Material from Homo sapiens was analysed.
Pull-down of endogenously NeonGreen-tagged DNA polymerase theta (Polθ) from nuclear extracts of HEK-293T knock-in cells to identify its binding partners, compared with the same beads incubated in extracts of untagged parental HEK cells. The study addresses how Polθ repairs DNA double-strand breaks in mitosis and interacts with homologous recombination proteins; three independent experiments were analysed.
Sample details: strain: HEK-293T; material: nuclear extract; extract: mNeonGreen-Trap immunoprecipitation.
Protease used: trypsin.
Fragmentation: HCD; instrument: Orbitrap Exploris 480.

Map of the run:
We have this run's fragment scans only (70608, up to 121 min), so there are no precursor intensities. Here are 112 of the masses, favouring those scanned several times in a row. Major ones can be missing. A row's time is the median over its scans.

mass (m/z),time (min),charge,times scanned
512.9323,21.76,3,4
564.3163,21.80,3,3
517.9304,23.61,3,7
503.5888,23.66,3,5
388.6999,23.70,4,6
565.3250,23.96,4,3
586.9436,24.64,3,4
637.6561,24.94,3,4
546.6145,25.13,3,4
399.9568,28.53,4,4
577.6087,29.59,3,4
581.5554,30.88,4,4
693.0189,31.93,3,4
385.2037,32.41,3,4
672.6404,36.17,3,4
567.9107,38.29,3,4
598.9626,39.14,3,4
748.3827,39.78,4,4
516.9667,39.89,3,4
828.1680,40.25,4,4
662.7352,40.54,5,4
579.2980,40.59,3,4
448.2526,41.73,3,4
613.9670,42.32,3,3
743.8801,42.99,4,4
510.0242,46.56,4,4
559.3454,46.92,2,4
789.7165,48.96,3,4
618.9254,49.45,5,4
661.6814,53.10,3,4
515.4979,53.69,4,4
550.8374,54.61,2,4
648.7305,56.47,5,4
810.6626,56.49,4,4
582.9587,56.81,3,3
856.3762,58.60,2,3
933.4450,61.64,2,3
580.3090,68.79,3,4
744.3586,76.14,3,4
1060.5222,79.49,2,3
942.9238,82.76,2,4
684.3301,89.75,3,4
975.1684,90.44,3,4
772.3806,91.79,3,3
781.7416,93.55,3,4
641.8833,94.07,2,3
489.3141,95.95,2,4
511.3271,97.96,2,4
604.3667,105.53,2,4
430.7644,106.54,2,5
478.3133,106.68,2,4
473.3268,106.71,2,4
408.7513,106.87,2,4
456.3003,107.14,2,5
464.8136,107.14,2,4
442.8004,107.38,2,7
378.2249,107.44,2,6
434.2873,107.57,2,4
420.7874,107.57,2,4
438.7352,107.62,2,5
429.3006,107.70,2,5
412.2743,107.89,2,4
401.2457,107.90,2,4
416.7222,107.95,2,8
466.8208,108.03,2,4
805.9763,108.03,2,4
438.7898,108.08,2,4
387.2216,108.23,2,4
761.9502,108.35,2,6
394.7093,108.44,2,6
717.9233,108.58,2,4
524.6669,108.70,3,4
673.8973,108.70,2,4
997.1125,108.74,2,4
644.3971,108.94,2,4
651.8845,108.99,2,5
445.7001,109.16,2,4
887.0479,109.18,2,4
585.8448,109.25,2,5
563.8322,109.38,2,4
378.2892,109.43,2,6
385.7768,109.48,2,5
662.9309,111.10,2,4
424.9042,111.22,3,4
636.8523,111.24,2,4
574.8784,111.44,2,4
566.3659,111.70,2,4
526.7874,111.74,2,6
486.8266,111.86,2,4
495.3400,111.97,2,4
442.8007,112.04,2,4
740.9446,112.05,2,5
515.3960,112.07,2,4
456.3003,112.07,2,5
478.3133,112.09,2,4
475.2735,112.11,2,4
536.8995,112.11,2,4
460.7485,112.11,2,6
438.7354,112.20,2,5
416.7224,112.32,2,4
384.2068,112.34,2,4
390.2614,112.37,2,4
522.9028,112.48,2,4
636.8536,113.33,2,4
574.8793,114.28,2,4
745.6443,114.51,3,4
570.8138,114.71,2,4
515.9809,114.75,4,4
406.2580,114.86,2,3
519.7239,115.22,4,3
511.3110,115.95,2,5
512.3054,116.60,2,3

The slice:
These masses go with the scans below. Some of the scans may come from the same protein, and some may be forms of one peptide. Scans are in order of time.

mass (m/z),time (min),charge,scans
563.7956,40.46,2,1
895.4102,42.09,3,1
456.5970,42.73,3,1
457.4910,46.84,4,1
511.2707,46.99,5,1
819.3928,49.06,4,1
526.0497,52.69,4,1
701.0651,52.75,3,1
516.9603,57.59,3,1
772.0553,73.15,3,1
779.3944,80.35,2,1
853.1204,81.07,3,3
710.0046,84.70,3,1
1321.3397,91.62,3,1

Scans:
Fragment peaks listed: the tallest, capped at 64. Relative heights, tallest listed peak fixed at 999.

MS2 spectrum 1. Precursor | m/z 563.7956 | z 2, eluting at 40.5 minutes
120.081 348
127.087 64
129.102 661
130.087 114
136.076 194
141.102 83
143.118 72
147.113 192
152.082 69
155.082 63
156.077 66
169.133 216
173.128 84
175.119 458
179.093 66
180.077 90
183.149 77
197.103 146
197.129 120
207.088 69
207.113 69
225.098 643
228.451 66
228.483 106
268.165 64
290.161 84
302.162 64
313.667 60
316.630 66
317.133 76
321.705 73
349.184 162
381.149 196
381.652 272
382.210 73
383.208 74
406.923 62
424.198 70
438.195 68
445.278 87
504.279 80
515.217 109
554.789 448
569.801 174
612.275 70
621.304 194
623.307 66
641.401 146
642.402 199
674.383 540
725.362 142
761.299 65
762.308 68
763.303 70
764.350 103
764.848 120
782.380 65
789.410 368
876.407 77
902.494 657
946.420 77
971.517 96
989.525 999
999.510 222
Suggested sequence: HSIDGILSER (near certain, 99%)
Fragment assignments:
ion	m/z
y1	175.119
y4	504.279
y6	674.383
y7	789.410
y8	902.494
y9	989.525
b2	225.098
y9-H2O	971.517
b2-H2O	207.088
a2	197.103
parent-H2O²⁺	554.789

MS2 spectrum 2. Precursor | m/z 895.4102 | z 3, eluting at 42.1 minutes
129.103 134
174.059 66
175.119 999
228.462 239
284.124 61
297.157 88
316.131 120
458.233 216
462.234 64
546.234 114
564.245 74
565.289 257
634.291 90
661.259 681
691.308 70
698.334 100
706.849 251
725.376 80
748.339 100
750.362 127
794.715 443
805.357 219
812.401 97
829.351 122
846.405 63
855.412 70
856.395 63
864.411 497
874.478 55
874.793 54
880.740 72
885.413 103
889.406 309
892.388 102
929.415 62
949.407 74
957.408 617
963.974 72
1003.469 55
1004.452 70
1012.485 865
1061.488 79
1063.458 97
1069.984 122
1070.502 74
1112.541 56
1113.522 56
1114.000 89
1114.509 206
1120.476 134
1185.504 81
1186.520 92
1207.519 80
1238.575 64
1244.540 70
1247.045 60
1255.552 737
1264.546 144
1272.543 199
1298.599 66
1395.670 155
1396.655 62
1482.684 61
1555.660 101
Suggested sequence: [+42.0106]-MESRDPAQPMSPGEATQSGARPADR (very likely, 90%)
Fragment assignments:
ion	m/z
y1	175.119
y4	458.233
y11²⁺	565.289
y14²⁺	706.849
y15²⁺	750.362
y17²⁺	864.411
y20²⁺	1012.485
y21²⁺	1069.984
y23³⁺	794.715
b1	174.059
b4	546.234
b5	661.259
b7	829.351
b8	957.408
b10	1185.504
b11	1272.543
b14	1555.660
b21²⁺	1114.000
b24²⁺	1255.552
y7-NH3	725.376
y8-NH3	812.401
y11-NH3	1112.541
y13-NH3	1298.599
y14-NH3	1395.670
y14-NH3²⁺	698.334
y15-NH3	1482.684
y17-H2O²⁺	855.412
y20-H2O²⁺	1003.469
y21-NH3²⁺	1061.488
b24-NH3²⁺	1247.045
a8	929.415
a11	1244.540
parent-H2O³⁺	889.406
DPA internal	284.124
PAQ internal	297.157
PMS internal	316.131
b21²⁺ iso1	1114.509

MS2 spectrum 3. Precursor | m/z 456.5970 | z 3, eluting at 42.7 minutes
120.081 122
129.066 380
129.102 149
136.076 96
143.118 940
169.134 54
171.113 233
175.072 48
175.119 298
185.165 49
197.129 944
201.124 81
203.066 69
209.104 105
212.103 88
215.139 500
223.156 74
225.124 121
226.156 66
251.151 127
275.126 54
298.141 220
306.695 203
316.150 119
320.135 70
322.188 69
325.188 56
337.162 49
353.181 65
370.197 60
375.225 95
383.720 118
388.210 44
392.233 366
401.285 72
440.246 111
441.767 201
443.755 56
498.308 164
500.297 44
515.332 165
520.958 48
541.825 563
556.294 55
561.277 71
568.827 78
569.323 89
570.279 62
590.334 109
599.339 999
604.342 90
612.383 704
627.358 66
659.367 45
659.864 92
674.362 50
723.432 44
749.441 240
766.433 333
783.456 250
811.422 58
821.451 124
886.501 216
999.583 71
Suggested sequence: AVDSLVPIGRGQR (near certain, 99%)
Fragment assignments:
ion	m/z
y1	175.119
y7	783.456
y7²⁺	392.233
y8²⁺	441.767
y9²⁺	498.308
y10²⁺	541.825
y11²⁺	599.339
b2	171.113
y5-NH3	556.294
y7-NH3	766.433
y7-NH3²⁺	383.720
y11-H2O²⁺	590.334
a2	143.118
VP-CO internal	169.134
DS-CO internal	175.072
VP internal	197.129
SL internal	201.124
DS internal	203.066
DSL-H2O internal	298.141
DSL internal	316.150
Likely co-fragmented peptide: EIEIQAHLHHPNILR, 4+, precursor 455.75. Ions: y3 401.285, y4 515.332, y5 612.383, y6 749.441, y7 886.501, y8 999.583

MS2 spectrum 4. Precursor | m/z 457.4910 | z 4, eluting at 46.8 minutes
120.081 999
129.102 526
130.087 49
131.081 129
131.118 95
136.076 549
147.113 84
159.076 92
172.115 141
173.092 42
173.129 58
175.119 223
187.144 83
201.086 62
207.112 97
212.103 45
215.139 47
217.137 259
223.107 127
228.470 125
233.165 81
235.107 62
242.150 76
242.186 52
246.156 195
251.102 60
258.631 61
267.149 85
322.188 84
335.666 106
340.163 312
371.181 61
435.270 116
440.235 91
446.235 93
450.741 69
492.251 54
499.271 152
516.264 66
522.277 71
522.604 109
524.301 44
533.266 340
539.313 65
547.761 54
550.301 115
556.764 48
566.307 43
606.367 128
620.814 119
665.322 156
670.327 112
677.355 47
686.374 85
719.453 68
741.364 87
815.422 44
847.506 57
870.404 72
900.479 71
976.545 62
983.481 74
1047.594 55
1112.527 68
Suggested sequence: MLQTLKELEAHSAEAR (near certain, 99%)
Fragment assignments:
ion	m/z
y1	175.119
y2	246.156
y4	446.235
y5	533.266
y6	670.327
y6²⁺	335.666
y7	741.364
y7²⁺	371.181
y8	870.404
y9	983.481
y9²⁺	492.251
y10	1112.527
y10²⁺	556.764
y11²⁺	620.814
y12²⁺	677.355
y10-H2O²⁺	547.761
a2	217.137

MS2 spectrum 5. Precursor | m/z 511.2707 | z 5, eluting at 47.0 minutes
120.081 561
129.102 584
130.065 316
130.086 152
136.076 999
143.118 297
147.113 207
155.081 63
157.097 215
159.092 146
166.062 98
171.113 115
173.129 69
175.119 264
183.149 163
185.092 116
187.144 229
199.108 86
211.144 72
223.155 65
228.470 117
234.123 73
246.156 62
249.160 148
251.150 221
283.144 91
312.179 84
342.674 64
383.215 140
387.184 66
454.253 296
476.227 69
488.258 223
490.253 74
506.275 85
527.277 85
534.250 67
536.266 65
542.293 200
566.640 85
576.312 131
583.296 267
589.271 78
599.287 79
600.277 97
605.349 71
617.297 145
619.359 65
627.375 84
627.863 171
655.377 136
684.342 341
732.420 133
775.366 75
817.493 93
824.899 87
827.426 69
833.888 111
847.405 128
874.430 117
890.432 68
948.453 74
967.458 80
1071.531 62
Suggested sequence: KPTSQIPETKHPFSFPLENQAR (very likely, 90%)
Fragment assignments:
ion	m/z
y1	175.119
y2	246.156
y4	488.258
y5	617.297
b5	542.293
b6	655.377
y5-H2O	599.287
y5-NH3	600.277
b4-NH3²⁺	199.108
immonium F	120.081
Likely co-fragmented peptide: SPGPSHPTFWTYTEAAHR, 4+, precursor 511.24. Ions: b2 185.092, y2 312.179, y3 383.215, y4 454.253, y5 583.296, y6 684.342, y7 847.405, y8 948.453

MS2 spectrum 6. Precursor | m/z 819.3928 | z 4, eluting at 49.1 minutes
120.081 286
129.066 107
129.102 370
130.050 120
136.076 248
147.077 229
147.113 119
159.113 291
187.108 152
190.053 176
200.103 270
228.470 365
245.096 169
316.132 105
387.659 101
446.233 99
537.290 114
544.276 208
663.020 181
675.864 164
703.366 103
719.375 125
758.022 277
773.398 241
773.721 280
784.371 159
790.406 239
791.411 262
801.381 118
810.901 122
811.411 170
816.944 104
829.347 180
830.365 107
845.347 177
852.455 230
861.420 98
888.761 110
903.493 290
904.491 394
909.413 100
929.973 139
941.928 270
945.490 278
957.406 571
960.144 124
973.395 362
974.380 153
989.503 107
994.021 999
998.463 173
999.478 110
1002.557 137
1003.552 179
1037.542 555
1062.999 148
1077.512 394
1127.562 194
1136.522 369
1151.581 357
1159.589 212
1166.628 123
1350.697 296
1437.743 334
Suggested sequence: [+42.0106]-M[+15.9949]ESRDPAQPMSPGEATQSGARPADRYGLLK (very likely, 85%); or something unlisted (long shot, 15%)
Fragment assignments:
ion	m/z
y1	147.113
y15²⁺	816.944
y16²⁺	852.455
y18²⁺	945.490
y19²⁺	994.021
y19³⁺	663.020
y20²⁺	1037.542
y22²⁺	1151.581
b1	190.053
b6²⁺	387.659
b7	845.347
b8	973.395
y1-H2O	129.102
PMS internal	316.132
immonium Y	136.076

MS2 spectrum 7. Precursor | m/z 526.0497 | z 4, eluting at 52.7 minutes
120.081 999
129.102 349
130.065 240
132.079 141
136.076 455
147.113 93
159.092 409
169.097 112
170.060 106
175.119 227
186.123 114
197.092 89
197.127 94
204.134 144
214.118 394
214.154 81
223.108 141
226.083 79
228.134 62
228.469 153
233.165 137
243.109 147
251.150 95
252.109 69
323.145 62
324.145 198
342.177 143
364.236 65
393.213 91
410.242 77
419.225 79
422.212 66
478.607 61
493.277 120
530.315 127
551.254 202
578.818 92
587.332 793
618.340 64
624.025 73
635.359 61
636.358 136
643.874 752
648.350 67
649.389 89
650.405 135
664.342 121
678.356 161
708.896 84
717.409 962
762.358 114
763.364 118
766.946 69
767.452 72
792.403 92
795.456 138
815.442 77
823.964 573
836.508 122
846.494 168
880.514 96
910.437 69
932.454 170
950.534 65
Suggested sequence: VNQLGGVFINGRPLPNHIR (near certain, 99%)
Fragment assignments:
ion	m/z
y1	175.119
y5	636.358
y7	846.494
y9²⁺	530.315
y10²⁺	587.332
y11²⁺	643.874
y12²⁺	717.409
y12³⁺	478.607
y13²⁺	766.946
y14²⁺	795.456
y15²⁺	823.964
y16²⁺	880.514
b2	214.118
b3	342.177
b8	815.442
y10-NH3²⁺	578.818
y11-NH3²⁺	635.359
y12-NH3²⁺	708.896
b2-NH3	197.092
a2	186.123
IN internal	228.134
NQ internal	243.109
HI internal	251.150
NH internal	252.109
immonium F	120.081
y13²⁺ iso1	767.452

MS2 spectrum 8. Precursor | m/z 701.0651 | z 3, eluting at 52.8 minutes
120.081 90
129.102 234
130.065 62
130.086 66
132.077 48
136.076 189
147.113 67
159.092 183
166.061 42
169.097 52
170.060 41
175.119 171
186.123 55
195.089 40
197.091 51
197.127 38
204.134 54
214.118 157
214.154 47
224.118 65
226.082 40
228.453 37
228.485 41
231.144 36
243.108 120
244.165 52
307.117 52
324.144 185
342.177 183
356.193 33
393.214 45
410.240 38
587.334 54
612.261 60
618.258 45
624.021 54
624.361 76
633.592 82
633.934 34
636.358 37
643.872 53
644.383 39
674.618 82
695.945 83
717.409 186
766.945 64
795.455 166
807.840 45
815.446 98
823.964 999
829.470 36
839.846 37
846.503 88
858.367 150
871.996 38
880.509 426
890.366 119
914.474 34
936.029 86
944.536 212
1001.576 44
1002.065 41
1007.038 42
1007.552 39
Same neutral mass as scan 7, at another charge and at about the same time. Shared peaks include scan 7's y7, y10²⁺, y11²⁺, y12²⁺, y13²⁺, y14²⁺, y15²⁺ and y16²⁺.
Suggested sequence: VNQLGGVFINGRPLPNHIR (near certain, 99%)
Fragment assignments:
ion	m/z
y1	175.119
y5	636.358
y7	846.503
y10²⁺	587.334
y11²⁺	643.872
y12²⁺	717.409
y13²⁺	766.945
y14²⁺	795.455
y15²⁺	823.964
y16²⁺	880.509
y17²⁺	944.536
b2	214.118
b3	342.177
b8	815.446
y7-NH3	829.470
y16-NH3²⁺	871.996
y17-NH3²⁺	936.029
b2-NH3	197.091
a2	186.123
NQ internal	243.108
NQL internal	356.193
immonium F	120.081

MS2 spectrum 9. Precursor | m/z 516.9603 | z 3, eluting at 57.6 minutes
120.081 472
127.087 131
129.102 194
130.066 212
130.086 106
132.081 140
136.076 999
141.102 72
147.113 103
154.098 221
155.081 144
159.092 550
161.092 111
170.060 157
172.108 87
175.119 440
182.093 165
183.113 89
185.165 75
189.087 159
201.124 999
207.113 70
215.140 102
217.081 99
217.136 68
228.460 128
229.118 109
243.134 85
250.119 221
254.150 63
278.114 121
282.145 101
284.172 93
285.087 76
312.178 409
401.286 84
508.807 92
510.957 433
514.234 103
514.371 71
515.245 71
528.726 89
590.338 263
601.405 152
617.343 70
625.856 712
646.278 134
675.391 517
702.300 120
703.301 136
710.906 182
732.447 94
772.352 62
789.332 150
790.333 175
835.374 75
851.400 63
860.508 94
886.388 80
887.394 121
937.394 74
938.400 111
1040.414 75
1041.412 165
Suggested sequence: QAVAYRQMSLLLR (near certain, 99%)
Fragment assignments:
ion	m/z
y1	175.119
y3	401.286
y4	514.371
y5	601.405
y6	732.447
y7	860.508
y8²⁺	508.807
y9²⁺	590.338
y10²⁺	625.856
y11²⁺	675.391
y12²⁺	710.906
y10-NH3²⁺	617.343
b2-H2O	182.093
b3-NH3	282.145
a2	172.108
parent-H2O³⁺	510.957
immonium Y	136.076

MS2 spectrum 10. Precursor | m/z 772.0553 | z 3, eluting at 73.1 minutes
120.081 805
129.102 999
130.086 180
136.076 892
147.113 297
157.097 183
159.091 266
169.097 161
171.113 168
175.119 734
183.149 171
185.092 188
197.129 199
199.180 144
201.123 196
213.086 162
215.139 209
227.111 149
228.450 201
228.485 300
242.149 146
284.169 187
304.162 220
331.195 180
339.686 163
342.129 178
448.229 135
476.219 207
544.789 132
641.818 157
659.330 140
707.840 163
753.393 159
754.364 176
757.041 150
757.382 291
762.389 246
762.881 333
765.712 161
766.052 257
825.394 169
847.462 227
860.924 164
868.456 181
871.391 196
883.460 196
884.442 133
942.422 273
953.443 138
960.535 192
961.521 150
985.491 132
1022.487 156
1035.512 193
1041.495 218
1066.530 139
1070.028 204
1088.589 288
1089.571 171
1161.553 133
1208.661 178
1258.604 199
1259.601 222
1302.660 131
Suggested sequence: SRTTFTAEQLEELERAFER at M+1 (very likely, 85%); or something unlisted (long shot, 15%)
Fragment assignments:
ion	m/z
y1	175.119
y2	304.162
y5²⁺	339.686
y14²⁺	860.924
y17²⁺	1035.512
b9	1022.487
b18²⁺	1070.028
y9-NH3	1161.553
b2-NH3	227.111
parent-H2O³⁺	765.712
parent-NH3³⁺	766.052
immonium F	120.081

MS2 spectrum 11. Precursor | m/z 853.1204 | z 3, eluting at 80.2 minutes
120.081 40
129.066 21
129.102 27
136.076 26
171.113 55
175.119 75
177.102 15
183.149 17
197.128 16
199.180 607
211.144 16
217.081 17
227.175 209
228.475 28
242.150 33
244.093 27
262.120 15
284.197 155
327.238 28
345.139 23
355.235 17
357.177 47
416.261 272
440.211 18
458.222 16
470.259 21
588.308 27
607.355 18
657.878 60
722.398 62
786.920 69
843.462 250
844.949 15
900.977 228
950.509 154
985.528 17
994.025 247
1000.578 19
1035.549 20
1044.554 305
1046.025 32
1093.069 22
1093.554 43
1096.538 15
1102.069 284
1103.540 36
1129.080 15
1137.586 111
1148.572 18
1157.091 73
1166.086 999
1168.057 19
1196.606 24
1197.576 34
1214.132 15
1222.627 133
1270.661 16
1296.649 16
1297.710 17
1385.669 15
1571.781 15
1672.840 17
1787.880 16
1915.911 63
Suggested sequence: ILGADTSVDLEETGRVLSIGDGIAR (near certain, 99%)
Fragment assignments:
ion	m/z
y1	175.119
y4	416.261
y6	588.308
y10	1000.578
y12²⁺	607.355
y13²⁺	657.878
y14²⁺	722.398
y15²⁺	786.920
y16²⁺	843.462
y17²⁺	900.977
y18²⁺	950.509
y19²⁺	994.025
y20²⁺	1044.554
y21²⁺	1102.069
y22²⁺	1137.586
y23²⁺	1166.086
y24²⁺	1222.627
b2	227.175
b3	284.197
b4	355.235
b5	470.259
b10	985.528
y13-NH3	1297.710
y20-H2O²⁺	1035.549
y21-NH3²⁺	1093.554
y23-H2O²⁺	1157.091
y24-NH3²⁺	1214.132
a2	199.180
a4	327.238
GA internal	129.066
LG internal	171.113
DT internal	217.081
LGA internal	242.150
GAD internal	244.093
GADT internal	345.139
LGAD internal	357.177

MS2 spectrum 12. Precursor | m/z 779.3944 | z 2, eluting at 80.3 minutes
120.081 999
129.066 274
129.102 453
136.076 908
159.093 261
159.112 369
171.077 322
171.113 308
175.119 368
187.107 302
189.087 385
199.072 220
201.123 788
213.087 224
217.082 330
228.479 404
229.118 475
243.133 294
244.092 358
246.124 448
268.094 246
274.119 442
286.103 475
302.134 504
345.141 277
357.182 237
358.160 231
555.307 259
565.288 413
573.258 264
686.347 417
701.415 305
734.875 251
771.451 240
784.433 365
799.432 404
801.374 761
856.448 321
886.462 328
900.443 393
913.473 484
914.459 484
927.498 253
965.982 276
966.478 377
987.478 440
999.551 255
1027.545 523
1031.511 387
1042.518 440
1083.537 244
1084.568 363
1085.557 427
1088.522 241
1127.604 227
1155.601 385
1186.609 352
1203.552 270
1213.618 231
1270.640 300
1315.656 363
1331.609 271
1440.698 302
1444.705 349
Suggested sequence: ILGADTSVDLEET[-18.0106]GR (toss-up, 40%); or ILGADTSVDLE[-18.0106]ETGR (long shot, 25%); or ILGADTSVDLEE[-18.0106]TGR (long shot, 25%)
Fragment assignments for the leading candidate:
ion	m/z
y1	175.119
y5	573.258
y6	686.347
y7	801.374
y8	900.443
y9	987.478
y10	1088.522
y11	1203.552
y13	1331.609

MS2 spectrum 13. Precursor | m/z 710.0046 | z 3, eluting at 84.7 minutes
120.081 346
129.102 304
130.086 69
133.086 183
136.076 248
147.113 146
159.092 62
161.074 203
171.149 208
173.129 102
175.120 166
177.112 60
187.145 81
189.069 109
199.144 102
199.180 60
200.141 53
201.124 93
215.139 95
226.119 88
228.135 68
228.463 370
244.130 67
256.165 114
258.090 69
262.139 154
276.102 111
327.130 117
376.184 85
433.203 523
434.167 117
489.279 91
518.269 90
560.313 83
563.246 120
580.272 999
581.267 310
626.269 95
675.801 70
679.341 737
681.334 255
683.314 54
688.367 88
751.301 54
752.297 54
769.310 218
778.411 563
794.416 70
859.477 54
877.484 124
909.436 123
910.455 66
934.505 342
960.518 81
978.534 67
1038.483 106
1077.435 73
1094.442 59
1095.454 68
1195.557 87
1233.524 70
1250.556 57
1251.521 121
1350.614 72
Suggested sequence: GMSLNLEPDNVGVVVFGNDK and an aluminium ion in place of three protons (+23.958 Da), position not fixed by the fragments (very likely, 90%)
Fragment assignments:
ion	m/z
y1	147.113
y2	262.139
y3	376.184
y4	433.203
y5	580.272
y6	679.341
y7	778.411
y8	877.484
y9	934.505
b2	189.069
b3	276.102
b7	769.310
b10	1095.454
b12	1251.521
b13	1350.614
y1-H2O	129.102
y1-NH3	130.086
y2-H2O	244.130
y5-NH3	563.246
y8-H2O	859.477
b3-H2O	258.090
b7-H2O	751.301
b7-NH3	752.297
b10-H2O	1077.435
b12-H2O	1233.524
a2	161.074
VV-CO internal	171.149
SL-CO internal	173.129
VV internal	199.144
LN-CO internal	200.141
SL internal	201.124
LN internal	228.135
VGV internal	256.165
PDN internal	327.130
FGND internal	434.167
immonium F	120.081

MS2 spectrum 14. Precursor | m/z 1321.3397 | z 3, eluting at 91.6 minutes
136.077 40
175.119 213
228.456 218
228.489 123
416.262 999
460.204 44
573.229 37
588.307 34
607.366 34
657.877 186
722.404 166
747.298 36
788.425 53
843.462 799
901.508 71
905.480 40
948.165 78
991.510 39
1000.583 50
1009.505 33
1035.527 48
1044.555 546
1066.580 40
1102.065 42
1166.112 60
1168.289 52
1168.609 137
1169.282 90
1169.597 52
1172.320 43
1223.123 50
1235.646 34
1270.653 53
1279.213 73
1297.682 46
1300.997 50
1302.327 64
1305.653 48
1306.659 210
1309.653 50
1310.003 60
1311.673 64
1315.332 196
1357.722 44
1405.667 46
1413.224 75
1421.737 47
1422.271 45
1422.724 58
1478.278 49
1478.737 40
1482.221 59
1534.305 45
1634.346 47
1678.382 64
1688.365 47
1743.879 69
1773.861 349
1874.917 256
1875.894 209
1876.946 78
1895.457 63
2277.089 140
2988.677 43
Relative to scan 11, the neutral mass is about 1404.66 Da heavier. Recurring here: that scan's y4, y6, y10, y13²⁺, y14²⁺, y16²⁺, y20²⁺ and y21²⁺. Moved by the same mass: scan 11's b5 to 1874.917 (b18 here).
Suggested sequence: TGTAEMSSILEERILGADTSVDLEETGRVLSIGDGIAR (very likely, 90%)
Fragment assignments:
ion	m/z
y1	175.119
y4	416.262
y6	588.307
y8	788.425
y9	901.508
y10	1000.583
y13²⁺	657.877
y14²⁺	722.404
y16²⁺	843.462
y20²⁺	1044.555
y21²⁺	1102.065
y27²⁺	1421.737
b5	460.204
b13	1405.667
b18	1874.917
b22	2277.089
b34²⁺	1773.861
y25-NH3²⁺	1270.653
y27-NH3²⁺	1413.224
y29-NH3²⁺	1534.305
y31-NH3²⁺	1634.346
b6-H2O	573.229
b8-H2O	747.298
parent-H2O³⁺	1315.332

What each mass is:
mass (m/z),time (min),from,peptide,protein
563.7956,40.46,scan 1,HSIDGILSER,PAX3
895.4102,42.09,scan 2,[+42.0106]-MESRDPAQPMSPGEATQSGARPADR,MYBBP1A
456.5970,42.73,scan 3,AVDSLVPIGRGQR,ATP5F1A
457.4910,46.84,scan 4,MLQTLKELEAHSAEAR,MYBBP1A
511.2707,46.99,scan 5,KPTSQIPETKHPFSFPLENQAR,MYBBP1A
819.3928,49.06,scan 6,[+42.0106]-M[+15.9949]ESRDPAQPMSPGEATQSGARPADRYGLLK,MYBBP1A
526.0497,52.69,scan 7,VNQLGGVFINGRPLPNHIR,PAX3 (or a close relative)
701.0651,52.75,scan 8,VNQLGGVFINGRPLPNHIR,PAX3 (or a close relative)
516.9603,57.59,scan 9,QAVAYRQMSLLLR,ATP5F1A
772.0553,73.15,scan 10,SRTTFTAEQLEELERAFER at M+1,PAX3
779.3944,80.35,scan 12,ILGADTSVDLEET[-18.0106]GR (site uncertain),ATP5F1A
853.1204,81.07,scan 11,ILGADTSVDLEETGRVLSIGDGIAR,ATP5F1A
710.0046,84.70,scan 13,GMSLNLEPDNVGVVVFGNDK with an aluminium ion in place of three protons (+23.958 Da) (unlocalised),ATP5F1A
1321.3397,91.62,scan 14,TGTAEMSSILEERILGADTSVDLEETGRVLSIGDGIAR,ATP5F1A

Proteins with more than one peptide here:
- Scans 1, 7, 8 and 10: 3 peptides of Paired box protein Pax-3 (PAX3, P23760). These scans cover residues 38-56, 186-195 and 222-240 of its 479 residues. 1 of the peptides could also come from a close relative.
- Scans 2, 4, 5 and 6: 4 peptides of Myb-binding protein 1A (MYBBP1A, Q9BQG0). These scans cover residues 1-30, 489-510 and 576-591 of its 1328 residues.
- Scans 3, 9, 11, 12, 13 and 14: 6 peptides of ATP synthase F(1) complex subunit alpha, mitochondrial (ATP5F1A, P25705). These scans cover residues 46-83, 104-123, 195-207 and 317-329 of its 553 residues.